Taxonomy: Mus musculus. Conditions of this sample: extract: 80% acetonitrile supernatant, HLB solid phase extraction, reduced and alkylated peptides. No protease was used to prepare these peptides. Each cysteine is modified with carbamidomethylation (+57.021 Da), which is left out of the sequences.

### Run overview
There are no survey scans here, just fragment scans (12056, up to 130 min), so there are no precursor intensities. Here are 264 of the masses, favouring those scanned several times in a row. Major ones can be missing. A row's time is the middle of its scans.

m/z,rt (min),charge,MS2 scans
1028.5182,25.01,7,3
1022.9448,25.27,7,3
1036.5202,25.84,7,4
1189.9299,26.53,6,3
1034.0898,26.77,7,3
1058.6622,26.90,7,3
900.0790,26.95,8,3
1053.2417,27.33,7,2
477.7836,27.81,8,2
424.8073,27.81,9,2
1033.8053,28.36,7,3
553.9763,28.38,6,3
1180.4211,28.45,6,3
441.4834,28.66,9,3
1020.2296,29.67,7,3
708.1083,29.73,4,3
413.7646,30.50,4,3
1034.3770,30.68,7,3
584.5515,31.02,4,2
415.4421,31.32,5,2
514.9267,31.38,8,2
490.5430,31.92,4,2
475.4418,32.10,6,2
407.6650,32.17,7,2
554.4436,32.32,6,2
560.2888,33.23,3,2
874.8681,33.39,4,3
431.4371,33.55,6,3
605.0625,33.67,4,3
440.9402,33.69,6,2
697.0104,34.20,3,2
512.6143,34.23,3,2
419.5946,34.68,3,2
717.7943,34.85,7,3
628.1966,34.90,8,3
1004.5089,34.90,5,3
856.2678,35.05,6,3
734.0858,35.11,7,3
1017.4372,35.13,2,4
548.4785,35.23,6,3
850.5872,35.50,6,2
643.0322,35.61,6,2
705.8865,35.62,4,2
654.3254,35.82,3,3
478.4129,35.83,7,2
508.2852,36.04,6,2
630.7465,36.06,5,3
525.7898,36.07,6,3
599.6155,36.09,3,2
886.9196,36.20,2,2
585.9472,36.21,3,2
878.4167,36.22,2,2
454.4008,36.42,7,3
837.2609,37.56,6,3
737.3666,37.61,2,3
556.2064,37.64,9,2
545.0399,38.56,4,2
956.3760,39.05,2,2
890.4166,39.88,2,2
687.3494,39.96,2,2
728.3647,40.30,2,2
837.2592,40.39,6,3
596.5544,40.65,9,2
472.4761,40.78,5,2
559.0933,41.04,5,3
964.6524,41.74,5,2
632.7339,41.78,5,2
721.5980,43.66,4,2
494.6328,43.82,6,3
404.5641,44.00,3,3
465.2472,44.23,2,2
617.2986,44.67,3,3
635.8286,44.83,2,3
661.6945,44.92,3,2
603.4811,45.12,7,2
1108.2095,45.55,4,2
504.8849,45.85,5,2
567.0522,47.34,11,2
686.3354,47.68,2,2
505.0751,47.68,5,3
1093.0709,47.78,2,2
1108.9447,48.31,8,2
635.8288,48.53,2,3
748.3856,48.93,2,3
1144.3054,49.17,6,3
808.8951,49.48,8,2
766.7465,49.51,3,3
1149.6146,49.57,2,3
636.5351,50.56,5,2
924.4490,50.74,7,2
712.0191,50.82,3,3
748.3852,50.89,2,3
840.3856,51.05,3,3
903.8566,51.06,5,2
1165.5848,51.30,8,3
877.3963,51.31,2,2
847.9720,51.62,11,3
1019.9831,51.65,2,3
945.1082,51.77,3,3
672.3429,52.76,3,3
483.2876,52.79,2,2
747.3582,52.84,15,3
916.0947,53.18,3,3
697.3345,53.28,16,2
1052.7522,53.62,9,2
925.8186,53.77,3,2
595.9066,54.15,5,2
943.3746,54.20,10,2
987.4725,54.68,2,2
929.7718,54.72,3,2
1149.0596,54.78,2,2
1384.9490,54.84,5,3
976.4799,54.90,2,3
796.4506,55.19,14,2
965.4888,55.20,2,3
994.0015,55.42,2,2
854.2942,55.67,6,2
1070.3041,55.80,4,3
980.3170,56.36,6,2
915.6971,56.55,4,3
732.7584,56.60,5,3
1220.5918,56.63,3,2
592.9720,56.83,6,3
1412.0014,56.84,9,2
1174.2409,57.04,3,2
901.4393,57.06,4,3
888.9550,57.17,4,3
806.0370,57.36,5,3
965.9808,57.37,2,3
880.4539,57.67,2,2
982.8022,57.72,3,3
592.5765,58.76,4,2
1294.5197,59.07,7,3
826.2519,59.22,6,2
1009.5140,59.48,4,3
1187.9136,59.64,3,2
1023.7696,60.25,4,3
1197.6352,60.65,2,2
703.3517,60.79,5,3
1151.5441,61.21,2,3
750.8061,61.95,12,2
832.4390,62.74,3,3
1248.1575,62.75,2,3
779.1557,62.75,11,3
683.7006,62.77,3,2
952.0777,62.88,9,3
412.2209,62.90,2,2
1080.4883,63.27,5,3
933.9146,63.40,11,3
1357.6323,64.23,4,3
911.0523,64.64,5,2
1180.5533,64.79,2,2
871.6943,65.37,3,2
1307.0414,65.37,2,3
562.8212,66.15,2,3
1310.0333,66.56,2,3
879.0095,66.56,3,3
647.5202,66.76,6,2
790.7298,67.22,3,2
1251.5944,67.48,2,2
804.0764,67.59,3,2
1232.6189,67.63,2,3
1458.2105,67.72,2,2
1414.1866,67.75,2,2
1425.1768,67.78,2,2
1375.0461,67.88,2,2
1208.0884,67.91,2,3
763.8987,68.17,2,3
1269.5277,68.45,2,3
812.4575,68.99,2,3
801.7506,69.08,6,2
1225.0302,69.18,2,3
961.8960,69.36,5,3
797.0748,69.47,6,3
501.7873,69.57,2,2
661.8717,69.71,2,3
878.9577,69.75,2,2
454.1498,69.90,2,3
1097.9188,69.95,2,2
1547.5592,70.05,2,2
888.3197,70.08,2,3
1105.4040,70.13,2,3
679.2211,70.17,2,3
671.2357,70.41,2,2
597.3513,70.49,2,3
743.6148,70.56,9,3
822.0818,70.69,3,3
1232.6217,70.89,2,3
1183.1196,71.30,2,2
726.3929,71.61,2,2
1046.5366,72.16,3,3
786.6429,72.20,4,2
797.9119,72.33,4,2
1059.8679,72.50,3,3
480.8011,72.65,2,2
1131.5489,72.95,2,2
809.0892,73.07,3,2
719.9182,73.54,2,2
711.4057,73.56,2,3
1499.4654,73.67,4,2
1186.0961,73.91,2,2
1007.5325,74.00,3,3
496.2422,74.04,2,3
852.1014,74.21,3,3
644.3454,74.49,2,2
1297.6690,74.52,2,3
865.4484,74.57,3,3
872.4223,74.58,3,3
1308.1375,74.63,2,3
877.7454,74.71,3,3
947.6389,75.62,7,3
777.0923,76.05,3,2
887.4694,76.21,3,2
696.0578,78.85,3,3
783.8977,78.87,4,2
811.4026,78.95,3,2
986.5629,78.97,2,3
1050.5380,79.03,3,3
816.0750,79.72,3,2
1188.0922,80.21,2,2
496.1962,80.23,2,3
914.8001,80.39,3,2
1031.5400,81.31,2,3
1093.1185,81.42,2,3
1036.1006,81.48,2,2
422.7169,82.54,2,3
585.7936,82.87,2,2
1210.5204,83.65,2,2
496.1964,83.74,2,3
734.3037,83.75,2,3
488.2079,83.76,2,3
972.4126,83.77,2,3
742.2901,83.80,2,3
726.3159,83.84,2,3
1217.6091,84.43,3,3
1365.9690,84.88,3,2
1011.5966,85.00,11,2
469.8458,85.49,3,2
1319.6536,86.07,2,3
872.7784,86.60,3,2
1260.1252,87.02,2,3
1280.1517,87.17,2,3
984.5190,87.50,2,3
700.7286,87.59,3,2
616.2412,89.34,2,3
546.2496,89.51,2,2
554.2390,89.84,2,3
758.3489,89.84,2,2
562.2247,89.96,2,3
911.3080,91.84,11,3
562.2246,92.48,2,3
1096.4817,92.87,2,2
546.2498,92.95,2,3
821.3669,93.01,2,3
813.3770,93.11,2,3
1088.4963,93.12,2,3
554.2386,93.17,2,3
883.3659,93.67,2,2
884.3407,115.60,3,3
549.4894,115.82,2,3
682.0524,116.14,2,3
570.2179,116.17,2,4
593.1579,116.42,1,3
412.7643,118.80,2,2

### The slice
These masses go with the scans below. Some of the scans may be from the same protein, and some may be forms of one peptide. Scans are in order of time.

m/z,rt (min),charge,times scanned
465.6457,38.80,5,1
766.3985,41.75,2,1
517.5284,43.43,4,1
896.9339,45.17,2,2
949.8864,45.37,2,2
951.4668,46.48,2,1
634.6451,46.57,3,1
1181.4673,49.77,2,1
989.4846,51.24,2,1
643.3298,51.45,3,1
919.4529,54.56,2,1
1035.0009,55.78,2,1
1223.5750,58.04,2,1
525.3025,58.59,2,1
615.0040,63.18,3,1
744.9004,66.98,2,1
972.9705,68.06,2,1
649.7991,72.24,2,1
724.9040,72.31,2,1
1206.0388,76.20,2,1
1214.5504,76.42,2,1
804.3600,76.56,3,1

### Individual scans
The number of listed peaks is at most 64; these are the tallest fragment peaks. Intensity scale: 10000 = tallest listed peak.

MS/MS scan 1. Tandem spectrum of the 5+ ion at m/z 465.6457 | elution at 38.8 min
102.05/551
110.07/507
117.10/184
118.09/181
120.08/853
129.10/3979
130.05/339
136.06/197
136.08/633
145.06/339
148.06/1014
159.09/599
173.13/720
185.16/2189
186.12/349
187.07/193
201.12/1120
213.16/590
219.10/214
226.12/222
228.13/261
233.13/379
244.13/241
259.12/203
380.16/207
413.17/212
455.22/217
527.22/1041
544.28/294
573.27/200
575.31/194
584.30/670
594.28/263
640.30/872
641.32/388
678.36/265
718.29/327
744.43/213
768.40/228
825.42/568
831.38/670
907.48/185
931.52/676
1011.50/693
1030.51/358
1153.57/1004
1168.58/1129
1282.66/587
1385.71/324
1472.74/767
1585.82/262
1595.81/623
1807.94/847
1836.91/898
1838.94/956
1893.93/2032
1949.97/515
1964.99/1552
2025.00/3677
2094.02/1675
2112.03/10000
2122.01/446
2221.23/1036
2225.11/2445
Peak labels: 2112.03 [y21] | 2025.00 [y20] | 2225.11 [y22] | 185.16 [a2] | 2094.02 [y21-H2O] | 201.12 [internal LS] | 527.22 [y6] | 148.06 [y1] | 1153.57 [y12] | 1838.94 [y18] | 640.30 [y7] | 173.13 [internal LS-CO] | 1011.50 [y10] | 1595.81 [y16] | 159.09 [Imm-W] | 213.16 [b2] | 825.42 [y9] | 102.05 [Imm-E] | 1949.97 [y19-H2O] | 110.07 [Imm-H] | 186.12 [internal GK] | 130.05 [y1-H2O] | 145.06 [internal SG] | 228.13 [internal NI] | 244.13 [internal DK] | 768.40 [y8] | 219.10 [y2] | 413.17 [y4] | 575.31 [y17+++] | 187.07 [internal GE]
Proposed sequence: VLSGEDKSNIKAAWGKIGGHGAE
P(correct): 99%

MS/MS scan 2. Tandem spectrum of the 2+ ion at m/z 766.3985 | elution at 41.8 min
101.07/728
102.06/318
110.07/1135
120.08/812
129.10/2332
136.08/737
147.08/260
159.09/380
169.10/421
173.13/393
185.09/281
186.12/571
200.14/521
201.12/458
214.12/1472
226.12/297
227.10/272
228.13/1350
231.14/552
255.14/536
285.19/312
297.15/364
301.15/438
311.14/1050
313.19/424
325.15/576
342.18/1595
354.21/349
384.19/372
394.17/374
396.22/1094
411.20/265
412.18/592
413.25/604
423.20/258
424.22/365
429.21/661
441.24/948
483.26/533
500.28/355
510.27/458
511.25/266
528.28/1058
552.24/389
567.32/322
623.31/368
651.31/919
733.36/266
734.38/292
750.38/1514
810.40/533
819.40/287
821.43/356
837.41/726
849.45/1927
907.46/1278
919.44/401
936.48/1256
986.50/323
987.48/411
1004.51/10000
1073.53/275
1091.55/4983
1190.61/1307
Peak labels: 1004.51 [y9] | 1091.55 [y10] | 342.18 [b4] | 214.12 [b3] | 228.13 [internal VQ] | 1190.61 [y11] | 907.46 [y8] | 110.07 [Imm-H] | 528.28 [b6] | 441.24 [b5] | 651.31 [internal PPNENV] | 101.07 [Imm-Q] | 413.25 [a5] | 325.15 [b4-NH3] | 186.12 [a3] | 255.14 [y2] | 810.40 [y7] | 200.14 [internal VQ-CO] | 510.27 [b6-H2O] | 313.19 [internal NVV] | 987.48 [y9-NH3] | 552.24 [internal PPNEN] | 424.22 [b5-NH3] | 500.28 [a6] | 354.21 [y3] | 986.50 [y9-H2O] | 567.32 [y5] | 102.06 [Imm-E] | 819.40 [b9-NH3] | 185.09 [internal SP] | 1073.53 [y10-H2O] | 511.25 [b6-NH3]
Proposed sequence: GGVQVSPPNENVVVH
P(correct): 99%

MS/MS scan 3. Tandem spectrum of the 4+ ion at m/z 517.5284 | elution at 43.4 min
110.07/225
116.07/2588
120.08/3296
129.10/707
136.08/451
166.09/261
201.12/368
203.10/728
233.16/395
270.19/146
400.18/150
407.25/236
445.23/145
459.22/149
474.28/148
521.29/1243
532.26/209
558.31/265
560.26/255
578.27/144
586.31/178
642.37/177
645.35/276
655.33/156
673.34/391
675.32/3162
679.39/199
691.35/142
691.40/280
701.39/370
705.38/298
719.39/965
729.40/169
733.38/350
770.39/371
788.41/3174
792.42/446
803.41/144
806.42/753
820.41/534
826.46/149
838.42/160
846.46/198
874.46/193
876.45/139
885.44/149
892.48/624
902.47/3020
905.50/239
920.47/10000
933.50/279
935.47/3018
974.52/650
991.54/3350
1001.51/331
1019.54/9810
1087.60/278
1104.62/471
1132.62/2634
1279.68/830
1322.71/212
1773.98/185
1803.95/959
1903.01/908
Peak labels: 920.47 [b8] | 1019.54 [b9] | 991.54 [a9] | 120.08 [Imm-F] | 788.41 [y7] | 675.32 [y6] | 935.47 [y8] | 1132.62 [b10] | 116.07 [y1] | 521.29 [b4] | 719.39 [b6] | 1279.68 [b11] | 806.42 [b7] | 203.10 [y2] | 892.48 [a8] | 1104.62 [a10] | 770.39 [y7-H2O] | 701.39 [b6-H2O] | 691.40 [a6] | 407.25 [b3] | 110.07 [Imm-H] | 400.18 [internal NPTS] | 474.28 [internal FLGR] | 270.19 [b2]
Proposed sequence: IRHNPTSNVLFLGRVCSP
P(correct): 99%

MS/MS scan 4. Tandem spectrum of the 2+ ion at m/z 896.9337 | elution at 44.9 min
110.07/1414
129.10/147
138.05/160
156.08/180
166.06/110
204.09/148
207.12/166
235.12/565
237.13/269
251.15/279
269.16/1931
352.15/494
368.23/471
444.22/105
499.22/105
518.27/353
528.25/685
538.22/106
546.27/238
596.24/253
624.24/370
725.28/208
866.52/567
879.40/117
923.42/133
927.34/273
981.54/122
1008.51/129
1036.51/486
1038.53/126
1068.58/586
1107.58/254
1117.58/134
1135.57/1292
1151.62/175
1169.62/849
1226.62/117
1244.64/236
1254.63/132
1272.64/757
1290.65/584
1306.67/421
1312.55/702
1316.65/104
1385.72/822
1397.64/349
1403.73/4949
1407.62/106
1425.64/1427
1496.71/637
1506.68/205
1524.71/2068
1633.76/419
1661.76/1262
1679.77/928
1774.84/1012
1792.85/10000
Peak labels: 1792.85 [prec] | 1403.73 [y13] | 1524.71 [b14] | 269.16 [y2] | 1425.64 [b13] | 110.07 [Imm-H] | 1661.76 [b15] | 1169.62 [y11] | 1385.72 [y13-H2O] | 1312.55 [b12] | 1496.71 [a14] | 1068.58 [y10] | 866.52 [y8] | 235.12 [internal PH] | 368.23 [y3] | 1306.67 [y12] | 1633.76 [a15] | 624.24 [b5] | 1397.64 [a13] | 251.15 [y2-H2O] | 927.34 [b8] | 237.13 [internal VH] | 596.24 [a5] | 725.28 [b6] | 1506.68 [b14-H2O] | 1151.62 [y11-H2O] | 207.12 [internal PH-CO] | 981.54 [y9] | 538.22 [internal PHTSD] | 1407.62 [b13-H2O]
Proposed sequence: [Gln->pyro-Glu]-QYDPHTSDGRTAIVHL
P(correct): 99%

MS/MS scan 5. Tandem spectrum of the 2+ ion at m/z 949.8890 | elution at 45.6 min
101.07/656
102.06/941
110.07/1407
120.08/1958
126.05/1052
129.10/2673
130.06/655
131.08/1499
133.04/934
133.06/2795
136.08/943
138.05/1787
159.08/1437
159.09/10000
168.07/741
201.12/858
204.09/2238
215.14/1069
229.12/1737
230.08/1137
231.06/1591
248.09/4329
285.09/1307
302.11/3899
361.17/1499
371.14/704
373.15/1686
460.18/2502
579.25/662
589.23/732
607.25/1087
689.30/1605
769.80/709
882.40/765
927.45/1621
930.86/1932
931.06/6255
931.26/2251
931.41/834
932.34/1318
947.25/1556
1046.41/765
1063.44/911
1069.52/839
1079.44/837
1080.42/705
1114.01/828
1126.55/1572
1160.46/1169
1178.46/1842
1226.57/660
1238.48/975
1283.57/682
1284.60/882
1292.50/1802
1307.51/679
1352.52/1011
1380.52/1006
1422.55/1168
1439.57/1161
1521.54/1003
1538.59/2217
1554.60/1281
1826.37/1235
Peak labels: 159.09 [Imm-W] | 248.09 [y2] | 302.11 [internal WD] | 133.06 [y1] | 460.18 [b4] | 1538.59 [b13] | 120.08 [Imm-F] | 1178.46 [y10] | 1292.50 [y11] | 229.12 [internal ID] | 373.15 [internal AWD] | 231.06 [y2-NH3] | 131.08 [a2] | 361.17 [y3] | 159.08 [b2] | 932.34 [b8-H2O] | 1554.60 [y13] | 1160.46 [y10-H2O] | 1422.55 [y12-NH3] | 1439.57 [y12] | 230.08 [y2-H2O] | 607.25 [b5] | 1352.52 [b11] | 1521.54 [b13-NH3] | 1238.48 [b10] | 102.06 [Imm-E] | 133.04 [Imm-C(cam)] | 1063.44 [y9] | 201.12 [internal ID-CO] | 1046.41 [y9-NH3] | 589.23 [b5-H2O] | 769.80 [b13++] | 579.25 [a5]
Proposed sequence: SAWDFNDNKCNGEIDN
P(correct): 99%

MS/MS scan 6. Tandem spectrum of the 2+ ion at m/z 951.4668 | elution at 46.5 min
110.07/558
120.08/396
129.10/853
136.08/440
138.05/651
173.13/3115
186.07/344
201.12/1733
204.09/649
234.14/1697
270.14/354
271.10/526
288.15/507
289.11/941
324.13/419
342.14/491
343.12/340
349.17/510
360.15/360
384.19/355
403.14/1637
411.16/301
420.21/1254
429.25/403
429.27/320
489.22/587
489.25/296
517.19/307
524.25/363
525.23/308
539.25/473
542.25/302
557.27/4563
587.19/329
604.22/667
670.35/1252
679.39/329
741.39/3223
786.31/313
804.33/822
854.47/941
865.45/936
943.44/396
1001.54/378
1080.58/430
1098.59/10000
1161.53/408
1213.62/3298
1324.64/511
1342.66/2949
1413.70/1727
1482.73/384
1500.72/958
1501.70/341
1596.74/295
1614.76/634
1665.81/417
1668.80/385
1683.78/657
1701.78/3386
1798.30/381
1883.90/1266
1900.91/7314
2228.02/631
Peak labels: 1098.59 [y10] | 557.27 [y5] | 1213.62 [y11] | 741.39 [y7] | 173.13 [a2] | 1342.66 [y12] | 201.12 [b2] | 1413.70 [y13] | 234.14 [y2] | 403.14 [internal SAED] | 420.21 [y4] | 670.35 [y6] | 1500.72 [y14] | 854.47 [y8] | 289.11 [internal SNS] | 129.10 [y1-H2O] | 804.33 [b8] | 1683.78 [y16-H2O] | 1614.76 [y15] | 110.07 [Imm-H] | 271.10 [internal SNS-H2O] | 1324.64 [y12-H2O] | 349.17 [y3] | 288.15 [b3] | 539.25 [y5-H2O] | 1080.58 [y10-H2O] | 324.13 [internal HAD] | 1161.53 [b11] | 429.25 [internal PFIA] | 120.08 [Imm-F] | 1482.73 [b14] | 1001.54 [y9] | 360.15 [internal DPF] | 384.19 [b4-H2O] | 270.14 [b3-H2O] | 679.39 [internal PFIAIH] | 542.25 [b6-H2O] | 411.16 [internal HADS]
Proposed sequence: SISNSAEDPFIAIHADSK
P(correct): 99%

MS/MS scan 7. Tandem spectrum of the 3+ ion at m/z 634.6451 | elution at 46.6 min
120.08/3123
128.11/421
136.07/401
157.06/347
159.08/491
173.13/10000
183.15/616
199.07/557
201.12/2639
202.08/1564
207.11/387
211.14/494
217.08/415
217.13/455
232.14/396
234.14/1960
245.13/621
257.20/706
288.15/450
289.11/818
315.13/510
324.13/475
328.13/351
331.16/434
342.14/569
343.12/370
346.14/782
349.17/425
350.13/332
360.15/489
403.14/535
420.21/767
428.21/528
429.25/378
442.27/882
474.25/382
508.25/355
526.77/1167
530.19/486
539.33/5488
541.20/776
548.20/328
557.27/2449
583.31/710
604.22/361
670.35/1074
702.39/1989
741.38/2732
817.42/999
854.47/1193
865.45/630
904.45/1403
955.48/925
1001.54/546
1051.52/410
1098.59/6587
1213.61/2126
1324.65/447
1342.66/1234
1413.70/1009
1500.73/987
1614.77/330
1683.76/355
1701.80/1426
Same neutral mass as scan 6, at another charge and at about the same time. Recurring here: that scan's y8, y9, y10, y11, y12, y13, y14 and y15.
Peak labels: 173.13 [a2] | 1098.59 [y10] | 120.08 [Imm-F] | 741.38 [y7] | 201.12 [b2] | 557.27 [y5] | 1213.61 [y11] | 234.14 [y2] | 202.08 [internal SN] | 1701.80 [y16] | 1342.66 [y12] | 854.47 [y8] | 670.35 [y6] | 1413.70 [y13] | 1500.73 [y14] | 289.11 [internal SNS] | 420.21 [y4] | 245.13 [internal PF] | 1001.54 [y9] | 403.14 [internal SAED] | 159.08 [internal SA] | 360.15 [internal DPF] | 324.13 [internal HAD] | 217.13 [internal PF-CO] | 288.15 [b3] | 1324.65 [y12-H2O] | 331.16 [y3-H2O] | 349.17 [y3] | 429.25 [internal PFIA] | 1614.77 [y15]
Proposed sequence: SISNSAEDPFIAIHADSK
P(correct): 99%

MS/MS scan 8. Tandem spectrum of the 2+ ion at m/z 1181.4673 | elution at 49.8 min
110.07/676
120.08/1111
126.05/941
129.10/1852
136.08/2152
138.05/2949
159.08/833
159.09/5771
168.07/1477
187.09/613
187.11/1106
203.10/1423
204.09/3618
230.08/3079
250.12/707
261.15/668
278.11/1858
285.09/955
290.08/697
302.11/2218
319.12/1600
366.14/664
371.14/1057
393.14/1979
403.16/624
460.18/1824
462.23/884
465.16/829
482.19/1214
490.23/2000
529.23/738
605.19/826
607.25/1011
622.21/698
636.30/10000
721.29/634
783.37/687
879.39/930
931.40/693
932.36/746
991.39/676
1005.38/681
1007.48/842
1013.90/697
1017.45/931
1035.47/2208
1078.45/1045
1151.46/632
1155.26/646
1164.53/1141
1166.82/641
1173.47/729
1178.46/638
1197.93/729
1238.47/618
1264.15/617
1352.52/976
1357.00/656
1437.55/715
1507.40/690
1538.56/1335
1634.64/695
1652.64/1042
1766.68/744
Against scan 5, the neutral mass is about 463.16 Da heavier. The peaks in common include scan 5's b2, b4, b5, b10 and b11.
Peak labels: 159.09 [Imm-W] | 136.08 [Imm-Y] | 393.14 [internal DNY] | 460.18 [b4] | 319.12 [y3] | 1538.56 [b13] | 482.19 [y4] | 120.08 [Imm-F] | 1078.45 [b9] | 607.25 [b5] | 1352.52 [b11] | 159.08 [b2] | 465.16 [y4-NH3] | 932.36 [b8-H2O] | 1766.68 [b15] | 1013.90 [b17-NH3++] | 1634.64 [b14-NH3] | 721.29 [b6] | 1238.47 [b10]
Proposed sequence: SAWDFNDNKCNGEIDNYNDA
P(correct): 99%

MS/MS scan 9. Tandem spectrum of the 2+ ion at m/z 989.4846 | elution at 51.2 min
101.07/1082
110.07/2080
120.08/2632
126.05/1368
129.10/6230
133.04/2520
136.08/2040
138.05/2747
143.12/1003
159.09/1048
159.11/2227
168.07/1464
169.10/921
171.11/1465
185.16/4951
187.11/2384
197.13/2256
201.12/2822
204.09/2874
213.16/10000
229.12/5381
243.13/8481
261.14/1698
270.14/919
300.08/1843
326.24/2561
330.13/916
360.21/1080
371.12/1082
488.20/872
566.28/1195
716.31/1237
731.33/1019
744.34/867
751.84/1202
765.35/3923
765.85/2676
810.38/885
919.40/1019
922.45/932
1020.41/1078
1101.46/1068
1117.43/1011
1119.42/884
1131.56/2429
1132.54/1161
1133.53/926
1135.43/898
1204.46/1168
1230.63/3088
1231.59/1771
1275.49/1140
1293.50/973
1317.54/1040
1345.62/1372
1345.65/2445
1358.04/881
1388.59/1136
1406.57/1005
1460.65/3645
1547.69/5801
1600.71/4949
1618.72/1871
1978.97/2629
Peak labels: 213.16 [b2] | 243.13 [y2-H2O] | 1547.69 [b15] | 229.12 [internal EV] | 185.16 [a2] | 1600.71 [b16-H2O] | 765.35 [b15-H2O++] | 1460.65 [b14] | 1230.63 [b12] | 201.12 [internal IS] | 765.85 [b15-NH3++] | 326.24 [b3] | 1345.65 [b13] | 1131.56 [b11] | 1618.72 [b16] | 261.14 [y2] | 171.11 [internal AV] | 566.28 [b11++] | 360.21 [y3] | 143.12 [internal AV-CO] | 330.13 [internal VDD]
Proposed sequence: VLISSGKSDDEVDDSAVEL
P(correct): 90%

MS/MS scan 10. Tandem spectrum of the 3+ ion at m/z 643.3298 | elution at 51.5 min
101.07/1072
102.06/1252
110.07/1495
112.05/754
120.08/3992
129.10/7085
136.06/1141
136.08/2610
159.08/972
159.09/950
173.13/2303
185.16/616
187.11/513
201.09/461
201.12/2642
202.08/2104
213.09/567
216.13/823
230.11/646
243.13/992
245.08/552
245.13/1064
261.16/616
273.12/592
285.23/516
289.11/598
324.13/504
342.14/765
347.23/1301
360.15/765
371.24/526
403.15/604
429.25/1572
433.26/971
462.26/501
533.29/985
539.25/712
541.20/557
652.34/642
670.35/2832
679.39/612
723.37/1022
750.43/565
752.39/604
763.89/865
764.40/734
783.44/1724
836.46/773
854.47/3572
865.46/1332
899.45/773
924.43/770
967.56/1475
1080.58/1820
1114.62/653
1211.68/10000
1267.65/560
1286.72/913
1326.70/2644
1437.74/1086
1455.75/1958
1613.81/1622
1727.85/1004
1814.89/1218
Peak labels: 1211.68 [y11] | 120.08 [Imm-F] | 854.47 [y8] | 670.35 [y6] | 1326.70 [y12] | 201.12 [b2] | 173.13 [a2] | 202.08 [internal SN] | 1455.75 [y13] | 783.44 [y7] | 1613.81 [y15] | 429.25 [internal PFIA] | 110.07 [Imm-H] | 967.56 [y9] | 347.23 [y3] | 102.06 [Imm-E] | 1814.89 [y17] | 1437.74 [y13-H2O] | 245.13 [internal PF] | 1727.85 [y16] | 533.29 [y5] | 159.08 [internal SA] | 763.89 [y14++] | 216.13 [internal SK] | 836.46 [y8-H2O] | 360.15 [internal DPF] | 1114.62 [y10] | 652.34 [y6-H2O] | 679.39 [internal PFIAIH] | 403.15 [internal SAED] | 289.11 [internal SNS] | 273.12 [internal NSA] | 213.09 [internal DP] | 245.08 [internal ED] | 324.13 [internal HAD] | 462.26 [y4] | 201.09 [internal AE]
Proposed sequence: ISNSAEDPFIAIHADSKL
P(correct): 99%

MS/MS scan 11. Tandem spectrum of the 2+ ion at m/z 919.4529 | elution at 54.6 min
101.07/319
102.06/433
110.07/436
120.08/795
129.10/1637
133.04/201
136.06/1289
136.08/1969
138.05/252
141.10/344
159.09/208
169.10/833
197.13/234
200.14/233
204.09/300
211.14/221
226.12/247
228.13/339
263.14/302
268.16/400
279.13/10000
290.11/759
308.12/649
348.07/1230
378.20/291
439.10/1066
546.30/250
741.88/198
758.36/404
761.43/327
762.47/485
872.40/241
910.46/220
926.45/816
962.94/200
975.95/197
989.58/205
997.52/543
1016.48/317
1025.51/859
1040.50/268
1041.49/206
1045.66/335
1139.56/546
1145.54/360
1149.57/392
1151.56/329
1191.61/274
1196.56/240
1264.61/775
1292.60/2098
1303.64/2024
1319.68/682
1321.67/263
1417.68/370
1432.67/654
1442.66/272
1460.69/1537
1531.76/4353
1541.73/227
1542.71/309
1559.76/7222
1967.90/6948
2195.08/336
Peak labels: 279.13 [y2] | 1559.76 [b14] | 1531.76 [a14] | 1292.60 [b11] | 1303.64 [y11] | 136.08 [Imm-Y] | 1460.69 [b13] | 169.10 [internal PA] | 120.08 [Imm-F] | 1264.61 [a11] | 290.11 [b3-H2O] | 308.12 [b3] | 102.06 [Imm-E] | 758.36 [internal PNNREF] | 268.16 [internal PAV] | 1417.68 [y12] | 1145.54 [b10] | 141.10 [internal PA-CO] | 228.13 [internal LN] | 378.20 [y3] | 546.30 [y5] | 197.13 [internal VP] | 200.14 [internal LN-CO]
Proposed sequence: GSYLNPNNREFPAVPY
P(correct): 90%

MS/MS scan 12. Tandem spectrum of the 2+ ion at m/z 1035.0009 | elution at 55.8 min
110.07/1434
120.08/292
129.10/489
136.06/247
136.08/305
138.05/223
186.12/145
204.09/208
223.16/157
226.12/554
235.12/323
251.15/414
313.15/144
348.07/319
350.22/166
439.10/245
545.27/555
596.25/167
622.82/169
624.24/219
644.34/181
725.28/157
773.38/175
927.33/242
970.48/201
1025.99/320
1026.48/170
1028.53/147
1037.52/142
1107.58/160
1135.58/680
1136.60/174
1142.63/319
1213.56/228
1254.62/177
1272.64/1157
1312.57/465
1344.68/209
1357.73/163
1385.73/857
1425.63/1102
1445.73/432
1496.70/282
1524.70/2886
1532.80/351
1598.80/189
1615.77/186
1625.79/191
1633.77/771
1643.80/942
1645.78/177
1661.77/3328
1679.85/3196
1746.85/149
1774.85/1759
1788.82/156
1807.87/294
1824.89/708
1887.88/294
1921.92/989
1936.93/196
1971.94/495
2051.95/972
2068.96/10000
Against scan 4, this peptide measures about 276.13 Da heavier. The peaks in common include that scan's b5, b6, b8, b12, b13, b14 and b15. Shifted by that mass: scan 4's y8 to 1142.63 (y10 here), y11 to 1445.73 (y13 here), y13 to 1679.85 (y15 here).
Peak labels: 2068.96 [prec] | 1661.77 [b15] | 1679.85 [y15] | 1524.70 [b14] | 1774.85 [b16] | 110.07 [Imm-H] | 1425.63 [b13] | 1921.92 [b17] | 1633.77 [a15] | 545.27 [y4] | 1312.57 [b12] | 1445.73 [y13] | 251.15 [internal HL] | 235.12 [internal PH] | 1025.99 [prec-H2O++] | 1142.63 [y10] | 136.08 [Imm-Y] | 120.08 [Imm-F] | 1496.70 [a14] | 927.33 [b8] | 624.24 [b5] | 1344.68 [y12] | 970.48 [y17-H2O++] | 644.34 [y5] | 1026.48 [prec-NH3++] | 596.25 [a5] | 350.22 [internal IVH] | 725.28 [b6] | 223.16 [internal HL-CO] | 1746.85 [a16]
Proposed sequence: [Gln->pyro-Glu]-QYDPHTSDGRTAIVHLFE
P(correct): 90%

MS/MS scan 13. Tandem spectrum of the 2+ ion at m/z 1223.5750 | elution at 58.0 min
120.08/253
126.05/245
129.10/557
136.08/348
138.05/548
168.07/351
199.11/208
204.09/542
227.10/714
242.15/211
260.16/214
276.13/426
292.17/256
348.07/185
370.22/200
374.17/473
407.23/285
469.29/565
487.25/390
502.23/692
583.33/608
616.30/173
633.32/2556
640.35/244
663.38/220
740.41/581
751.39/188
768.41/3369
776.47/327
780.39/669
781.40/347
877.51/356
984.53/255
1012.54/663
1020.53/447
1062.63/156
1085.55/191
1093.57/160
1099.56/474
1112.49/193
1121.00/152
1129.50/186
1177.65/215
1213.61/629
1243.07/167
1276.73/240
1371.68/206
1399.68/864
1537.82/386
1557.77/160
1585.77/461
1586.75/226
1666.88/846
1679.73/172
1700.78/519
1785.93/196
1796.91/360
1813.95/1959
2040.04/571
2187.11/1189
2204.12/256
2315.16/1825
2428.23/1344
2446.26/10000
Peak labels: 768.41 [b7] | 1399.68 [b12] | 1012.54 [b9] | 1213.61 [b11] | 583.33 [b5] | 740.41 [a7] | 469.29 [b4] | 1700.78 [b14] | 1099.56 [b10] | 1585.77 [b13] | 120.08 [Imm-F] | 640.35 [b6] | 370.22 [b3] | 751.39 [b7-NH3] | 1129.50 [b19++] | 1557.77 [a13] | 1121.00 [b19-NH3++]
Proposed sequence: RNVVNGQPFSNWWDNNSNQVA
P(correct): 90%

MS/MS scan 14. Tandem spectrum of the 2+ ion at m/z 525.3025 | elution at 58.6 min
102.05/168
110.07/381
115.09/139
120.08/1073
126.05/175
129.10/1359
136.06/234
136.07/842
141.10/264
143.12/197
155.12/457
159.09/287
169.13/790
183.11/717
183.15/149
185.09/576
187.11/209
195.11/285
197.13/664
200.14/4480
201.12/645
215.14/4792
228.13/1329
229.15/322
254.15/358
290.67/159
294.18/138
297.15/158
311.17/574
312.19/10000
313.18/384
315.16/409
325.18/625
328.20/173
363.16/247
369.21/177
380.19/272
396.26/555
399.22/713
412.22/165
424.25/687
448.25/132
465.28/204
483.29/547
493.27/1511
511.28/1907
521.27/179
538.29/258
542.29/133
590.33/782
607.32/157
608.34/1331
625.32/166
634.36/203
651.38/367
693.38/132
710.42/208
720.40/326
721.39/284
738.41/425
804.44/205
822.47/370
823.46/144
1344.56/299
Peak labels: 312.19 [y3] | 215.14 [y2] | 200.14 [a2] | 511.28 [internal PVGGLS] | 608.34 [y7-H2O] | 228.13 [b2] | 183.11 [internal LS-H2O] | 399.22 [y4] | 424.25 [b4] | 197.13 [y2-H2O] | 201.12 [internal LS] | 325.18 [b3] | 185.09 [internal SP] | 311.17 [internal PVGG] | 396.26 [a4] | 738.41 [b8] | 315.16 [internal GGLS] | 822.47 [y9] | 651.38 [b7] | 254.15 [internal PVG] | 720.40 [b8-H2O] | 195.11 [internal PP] | 538.29 [b6] | 710.42 [a8] | 634.36 [b7-NH3] | 521.27 [b6-NH3] | 294.18 [y3-H2O]
Proposed sequence: NLPVGGLSPPV
P(correct): 98%

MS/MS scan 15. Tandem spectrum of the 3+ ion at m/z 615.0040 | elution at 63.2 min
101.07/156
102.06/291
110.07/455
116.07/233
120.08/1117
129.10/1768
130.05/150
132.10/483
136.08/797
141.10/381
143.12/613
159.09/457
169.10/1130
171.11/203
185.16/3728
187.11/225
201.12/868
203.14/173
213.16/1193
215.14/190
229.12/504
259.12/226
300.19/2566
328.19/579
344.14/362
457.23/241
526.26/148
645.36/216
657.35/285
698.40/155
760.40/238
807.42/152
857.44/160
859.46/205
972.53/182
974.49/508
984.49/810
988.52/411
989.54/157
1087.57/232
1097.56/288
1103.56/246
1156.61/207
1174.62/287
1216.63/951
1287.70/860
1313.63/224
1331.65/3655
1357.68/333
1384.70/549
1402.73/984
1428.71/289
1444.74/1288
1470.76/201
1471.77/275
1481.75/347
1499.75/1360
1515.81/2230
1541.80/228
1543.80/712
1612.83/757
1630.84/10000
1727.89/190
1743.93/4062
Peak labels: 1630.84 [y15] | 1743.93 [y16] | 185.16 [a2] | 300.19 [y3] | 1515.81 [y14] | 213.16 [b2] | 169.10 [internal PA] | 120.08 [Imm-F] | 1402.73 [y13] | 201.12 [internal LD-CO] | 1287.70 [y12] | 1612.83 [y15-H2O] | 1543.80 [b14] | 328.19 [b3] | 1384.70 [y13-H2O] | 229.12 [internal LD] | 132.10 [y1] | 141.10 [internal PA-CO] | 344.14 [internal DLD] | 1174.62 [y11] | 657.35 [y7] | 457.23 [internal LDLD] | 1156.61 [y11-H2O] | 203.14 [y2] | 807.42 [y15-NH3++]
Proposed sequence: VLDLDLFRVDKGGDPAL
P(correct): 99%

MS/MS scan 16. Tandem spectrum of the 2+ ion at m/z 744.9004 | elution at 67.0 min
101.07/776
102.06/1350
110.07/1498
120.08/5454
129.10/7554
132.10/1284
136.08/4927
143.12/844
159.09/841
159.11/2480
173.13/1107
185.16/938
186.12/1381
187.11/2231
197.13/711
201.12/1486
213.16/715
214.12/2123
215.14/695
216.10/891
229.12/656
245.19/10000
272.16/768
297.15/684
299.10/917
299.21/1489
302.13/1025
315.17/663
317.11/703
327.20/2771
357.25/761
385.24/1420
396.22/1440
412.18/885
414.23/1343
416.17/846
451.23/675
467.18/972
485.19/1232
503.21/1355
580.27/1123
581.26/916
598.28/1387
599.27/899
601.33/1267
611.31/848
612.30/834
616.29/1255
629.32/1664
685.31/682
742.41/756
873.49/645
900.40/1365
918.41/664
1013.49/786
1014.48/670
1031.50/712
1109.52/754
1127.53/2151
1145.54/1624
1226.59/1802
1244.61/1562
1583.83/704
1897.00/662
Peak labels: 245.19 [y2] | 327.20 [internal IGGV] | 159.11 [a2] | 187.11 [b2] | 1127.53 [b12-H2O] | 214.12 [internal GGV] | 1226.59 [b13-H2O] | 1145.54 [b12] | 1244.61 [b13] | 598.28 [b6-H2O] | 900.40 [b9-H2O] | 503.21 [b5] | 132.10 [y1] | 616.29 [b6] | 485.19 [b5-H2O] | 302.13 [b3] | 299.10 [internal DNS-H2O] | 599.27 [b6-NH3] | 416.17 [b4] | 1013.49 [b10-H2O] | 101.07 [Imm-Q] | 1031.50 [b10] | 317.11 [internal DNS] | 297.15 [internal NSI-H2O] | 685.31 [b7-H2O] | 1014.48 [b10-NH3] | 918.41 [b9] | 315.17 [internal NSI]
Proposed sequence: SVDNSISQSIGGVIL
P(correct): 99%

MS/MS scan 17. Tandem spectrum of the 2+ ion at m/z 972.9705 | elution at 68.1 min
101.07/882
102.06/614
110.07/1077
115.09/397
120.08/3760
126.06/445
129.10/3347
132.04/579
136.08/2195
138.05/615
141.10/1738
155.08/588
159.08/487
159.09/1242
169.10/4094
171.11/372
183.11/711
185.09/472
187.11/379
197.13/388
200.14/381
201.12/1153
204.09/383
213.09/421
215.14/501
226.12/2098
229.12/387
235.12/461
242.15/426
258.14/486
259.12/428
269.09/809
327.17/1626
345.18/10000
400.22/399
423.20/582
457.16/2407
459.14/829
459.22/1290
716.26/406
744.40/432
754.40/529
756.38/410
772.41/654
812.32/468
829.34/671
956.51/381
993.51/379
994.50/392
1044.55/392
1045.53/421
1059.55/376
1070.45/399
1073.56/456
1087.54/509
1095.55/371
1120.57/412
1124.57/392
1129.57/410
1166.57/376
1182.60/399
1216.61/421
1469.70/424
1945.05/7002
Peak labels: 345.18 [y4] | 226.12 [internal PAG] | 327.17 [y4-H2O] | 159.09 [Imm-W] | 101.07 [Imm-Q] | 459.14 [b4] | 829.34 [b7] | 102.06 [y1-H2O] | 159.08 [y2-H2O] | 812.32 [b7-NH3] | 716.26 [b6] | 1070.45 [b10-H2O]
Proposed sequence: NNDDWALSATLQTGLPAGT
P(correct): 90%

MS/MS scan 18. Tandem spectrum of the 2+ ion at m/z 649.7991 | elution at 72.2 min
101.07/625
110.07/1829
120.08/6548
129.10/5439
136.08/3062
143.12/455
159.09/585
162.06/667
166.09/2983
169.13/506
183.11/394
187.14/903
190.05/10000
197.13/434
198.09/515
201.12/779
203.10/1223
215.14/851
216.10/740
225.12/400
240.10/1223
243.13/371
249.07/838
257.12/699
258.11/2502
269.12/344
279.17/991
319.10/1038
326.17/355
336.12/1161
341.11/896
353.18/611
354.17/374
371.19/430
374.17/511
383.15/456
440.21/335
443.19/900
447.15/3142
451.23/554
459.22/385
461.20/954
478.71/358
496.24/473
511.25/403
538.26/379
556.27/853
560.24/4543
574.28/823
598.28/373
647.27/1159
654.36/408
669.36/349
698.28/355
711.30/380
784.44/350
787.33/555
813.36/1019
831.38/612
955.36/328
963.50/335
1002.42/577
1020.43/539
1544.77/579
Peak labels: 190.05 [b1] | 120.08 [Imm-F] | 560.24 [b4] | 447.15 [b3] | 166.09 [y1] | 258.11 [internal EQ] | 240.10 [internal EQ-H2O] | 647.27 [b5] | 319.10 [b2] | 279.17 [y2] | 187.14 [internal TL-CO] | 215.14 [internal TL] | 201.12 [internal LS] | 216.10 [internal NT] | 162.06 [a1] | 101.07 [Imm-Q] | 353.18 [internal EQL-H2O] | 1002.42 [b9-H2O] | 787.33 [b7-H2O] | 1020.43 [b9] | 198.09 [internal NT-H2O] | 374.17 [internal SANT] | 496.24 [b4-CH4SO] | 383.15 [b3-CH4SO] | 197.13 [internal TL-H2O] | 371.19 [internal EQL] | 183.11 [internal LS-H2O]
Proposed sequence: [Acetyl]-M[Oxidation]EQLSSANTLF
P(correct): 99%

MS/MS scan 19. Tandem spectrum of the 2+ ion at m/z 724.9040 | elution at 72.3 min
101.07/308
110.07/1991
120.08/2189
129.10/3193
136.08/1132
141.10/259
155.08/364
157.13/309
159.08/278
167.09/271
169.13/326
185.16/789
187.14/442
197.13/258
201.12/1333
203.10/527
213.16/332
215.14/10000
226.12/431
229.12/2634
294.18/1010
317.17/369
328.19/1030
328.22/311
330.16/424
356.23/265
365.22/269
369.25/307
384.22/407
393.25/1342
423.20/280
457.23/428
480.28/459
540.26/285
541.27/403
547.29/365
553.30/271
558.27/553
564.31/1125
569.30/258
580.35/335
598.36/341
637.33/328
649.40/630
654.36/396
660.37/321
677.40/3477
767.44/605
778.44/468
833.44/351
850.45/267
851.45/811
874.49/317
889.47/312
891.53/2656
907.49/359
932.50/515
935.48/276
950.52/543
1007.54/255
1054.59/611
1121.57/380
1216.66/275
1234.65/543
Peak labels: 215.14 [y2] | 891.53 [y9] | 229.12 [b2] | 393.25 [internal PPVV] | 201.12 [a2] | 564.31 [internal PPVVGN] | 328.19 [b3] | 294.18 [internal PPV] | 851.45 [b8] | 185.16 [internal LV-CO] | 558.27 [b5] | 1234.65 [b12] | 950.52 [b9] | 932.50 [b9-H2O] | 457.23 [b4] | 330.16 [internal VET] | 384.22 [internal VGNL] | 1121.57 [b11] | 833.44 [b8-H2O] | 598.36 [y6] | 580.35 [internal PVVGNL] | 213.16 [internal LV] | 637.33 [b6-H2O] | 874.49 [y9-NH3] | 328.22 [y3] | 540.26 [b5-H2O] | 1216.66 [b12-H2O] | 197.13 [y2-H2O] | 1007.54 [b10]
Proposed sequence: DLVETPPVVGNLPV
P(correct): 99%

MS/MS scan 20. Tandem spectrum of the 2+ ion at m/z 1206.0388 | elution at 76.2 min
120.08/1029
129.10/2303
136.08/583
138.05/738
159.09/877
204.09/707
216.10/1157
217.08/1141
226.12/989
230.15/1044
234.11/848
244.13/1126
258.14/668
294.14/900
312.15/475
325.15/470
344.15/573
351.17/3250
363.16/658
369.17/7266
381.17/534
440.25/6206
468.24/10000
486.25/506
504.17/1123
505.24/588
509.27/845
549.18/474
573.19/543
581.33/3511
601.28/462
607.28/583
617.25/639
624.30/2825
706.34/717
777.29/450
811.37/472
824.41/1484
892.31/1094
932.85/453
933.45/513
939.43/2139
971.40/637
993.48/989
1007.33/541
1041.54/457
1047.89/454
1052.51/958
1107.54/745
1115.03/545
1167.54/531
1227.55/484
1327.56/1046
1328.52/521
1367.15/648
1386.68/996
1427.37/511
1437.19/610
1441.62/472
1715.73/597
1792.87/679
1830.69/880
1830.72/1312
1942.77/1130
Peak labels: 468.24 [b5] | 369.17 [b4] | 440.25 [a5] | 581.33 [b6] | 351.17 [b4-H2O] | 624.30 [y5] | 939.43 [y8] | 824.41 [y7] | 1830.72 [y15] | 216.10 [y2-H2O] | 217.08 [y2-NH3] | 244.13 [internal DK] | 504.17 [internal LDDC] | 1327.56 [y11] | 120.08 [Imm-F] | 1052.51 [y9] | 294.14 [b3-H2O] | 234.11 [y2] | 509.27 [y4] | 258.14 [internal VTG] | 363.16 [y3-H2O] | 971.40 [b9] | 1715.73 [y14] | 505.24 [internal DKFN] | 607.28 [y5-NH3] | 381.17 [y3] | 1167.54 [y10] | 312.15 [b3] | 549.18 [internal DCLC] | 811.37 [b8]
Proposed sequence: [Gln->pyro-Glu]-QVTGVLDDCLCDIDSIDKFNT
P(correct): 99%

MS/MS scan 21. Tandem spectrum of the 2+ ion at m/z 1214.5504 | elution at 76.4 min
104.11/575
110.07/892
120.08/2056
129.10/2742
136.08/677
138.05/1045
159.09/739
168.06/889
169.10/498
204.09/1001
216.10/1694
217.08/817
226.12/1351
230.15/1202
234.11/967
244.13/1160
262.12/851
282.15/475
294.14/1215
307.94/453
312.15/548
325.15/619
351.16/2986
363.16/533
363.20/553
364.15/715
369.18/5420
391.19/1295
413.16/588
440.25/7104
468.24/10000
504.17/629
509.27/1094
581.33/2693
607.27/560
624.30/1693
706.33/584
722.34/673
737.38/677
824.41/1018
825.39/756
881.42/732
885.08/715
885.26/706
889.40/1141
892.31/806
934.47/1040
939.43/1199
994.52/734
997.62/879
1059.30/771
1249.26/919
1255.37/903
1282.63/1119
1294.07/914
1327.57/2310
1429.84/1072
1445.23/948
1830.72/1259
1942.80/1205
Relative to scan 20, the neutral mass is about 17.02 Da heavier. The peaks in common include that scan's y2, y4, y5, y7, y8, y11 and y15.
Peak labels: 468.24 [b5-NH3] | 369.18 [b4-NH3] | 581.33 [b6-NH3] | 1327.57 [y11] | 120.08 [Imm-F] | 216.10 [y2-H2O] | 624.30 [y5] | 391.19 [internal DKF] | 1830.72 [y15] | 939.43 [y8] | 244.13 [internal DK] | 509.27 [y4] | 824.41 [y7] | 234.11 [y2] | 262.12 [internal FN] | 217.08 [y2-NH3] | 364.15 [y3-NH3] | 737.38 [y6] | 504.17 [internal LDDC] | 607.27 [y5-NH3] | 312.15 [b3-NH3] | 363.16 [y3-H2O]
Proposed sequence: QVTGVLDDCLCDIDSIDKFNT
P(correct): 90%

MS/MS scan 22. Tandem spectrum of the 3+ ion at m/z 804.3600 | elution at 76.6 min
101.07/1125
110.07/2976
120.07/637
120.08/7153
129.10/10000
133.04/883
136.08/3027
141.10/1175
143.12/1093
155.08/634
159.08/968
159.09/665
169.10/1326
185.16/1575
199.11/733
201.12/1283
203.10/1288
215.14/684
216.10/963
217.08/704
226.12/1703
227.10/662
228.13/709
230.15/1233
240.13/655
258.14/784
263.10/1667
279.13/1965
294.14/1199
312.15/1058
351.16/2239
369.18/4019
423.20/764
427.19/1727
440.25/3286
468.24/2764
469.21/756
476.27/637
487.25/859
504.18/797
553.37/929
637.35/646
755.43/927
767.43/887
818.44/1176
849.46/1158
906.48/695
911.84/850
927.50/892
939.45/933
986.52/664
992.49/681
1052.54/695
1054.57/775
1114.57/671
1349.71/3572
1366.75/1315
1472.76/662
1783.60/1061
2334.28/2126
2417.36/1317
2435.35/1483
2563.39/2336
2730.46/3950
The same neutral mass as scan 20, at another charge and at about the same time. The peaks in common include scan 20's b3, b4, b5 and y8.
Peak labels: 120.08 [Imm-F] | 369.18 [b4] | 440.25 [a5] | 468.24 [b5] | 351.16 [b4-H2O] | 294.14 [b3-H2O] | 101.07 [Imm-Q] | 312.15 [b3] | 216.10 [y2-H2O] | 939.45 [y8] | 133.04 [Imm-C(cam)] | 504.18 [internal LDDC] | 258.14 [internal VTG] | 217.08 [y2-NH3] | 1052.54 [y9] | 240.13 [internal VTG-H2O] | 120.07 [y1]
Proposed sequence: [Gln->pyro-Glu]-QVTGVLDDCLCDIDSIDKFNT
P(correct): 90%

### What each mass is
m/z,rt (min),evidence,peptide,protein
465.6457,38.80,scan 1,VLSGEDKSNIKAAWGKIGGHGAE,Hba (or a close relative)
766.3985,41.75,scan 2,GGVQVSPPNENVVVH,Amy2a5
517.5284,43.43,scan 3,IRHNPTSNVLFLGRVCSP,Serpinb1a
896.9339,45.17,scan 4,[Gln->pyro-Glu]-QYDPHTSDGRTAIVHL,Amy2a5
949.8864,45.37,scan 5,SAWDFNDNKCNGEIDN,Amy2a5
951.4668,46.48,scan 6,SISNSAEDPFIAIHADSK,Amy2a5
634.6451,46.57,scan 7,SISNSAEDPFIAIHADSK,Amy2a5
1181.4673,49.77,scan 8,SAWDFNDNKCNGEIDNYNDA,Amy2a5
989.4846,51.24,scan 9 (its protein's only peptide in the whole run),VLISSGKSDDEVDDSAVEL,Col6a3 (rests on one peptide)
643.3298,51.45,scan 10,ISNSAEDPFIAIHADSKL,Amy2a5
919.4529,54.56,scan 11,GSYLNPNNREFPAVPY,Amy2a5
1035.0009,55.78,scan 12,[Gln->pyro-Glu]-QYDPHTSDGRTAIVHLFE,Amy2a5
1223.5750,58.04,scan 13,RNVVNGQPFSNWWDNNSNQVA,Amy2a5
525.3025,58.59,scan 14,NLPVGGLSPPV,Bpifb9a
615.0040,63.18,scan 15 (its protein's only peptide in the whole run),VLDLDLFRVDKGGDPAL,Sars1 (rests on one peptide)
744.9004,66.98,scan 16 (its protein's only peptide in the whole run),SVDNSISQSIGGVIL,Aldob (rests on one peptide)
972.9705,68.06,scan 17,NNDDWALSATLQTGLPAGT,Amy2a5
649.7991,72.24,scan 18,[Acetyl]-M[Oxidation]EQLSSANTLF,Serpinb1a (or a close relative)
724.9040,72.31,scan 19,DLVETPPVVGNLPV,Bpifb9a
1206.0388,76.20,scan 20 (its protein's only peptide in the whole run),[Gln->pyro-Glu]-QVTGVLDDCLCDIDSIDKFNT,Ero1b (rests on one peptide)
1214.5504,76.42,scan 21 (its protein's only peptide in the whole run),QVTGVLDDCLCDIDSIDKFNT,Ero1b (rests on one peptide)
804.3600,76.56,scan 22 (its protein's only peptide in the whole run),[Gln->pyro-Glu]-QVTGVLDDCLCDIDSIDKFNT,Ero1b (rests on one peptide)

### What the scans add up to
- Scans 2, 4, 5, 6, 7, 8, 10, 11, 12, 13 and 17: 10 peptides of Pancreatic alpha-amylase 2a5 (Amy2a5, P00688). These scans cover residues 16-33, 53-67, 131-166, 410-430, 442-460 and 490-508 of its 508 residues.
- Scans 3 and 18: 2 peptides of Leukocyte elastase inhibitor A (Serpinb1a, Q9D154). These scans cover residues 1-11 and 362-379 of its 379 residues. 1 of the peptides could also come from a close relative.
- Scans 14 and 19: 2 peptides of Vomeromodulin (Bpifb9a, Q80XI7). These scans cover residues 19-32 and 39-49 of its 591 residues.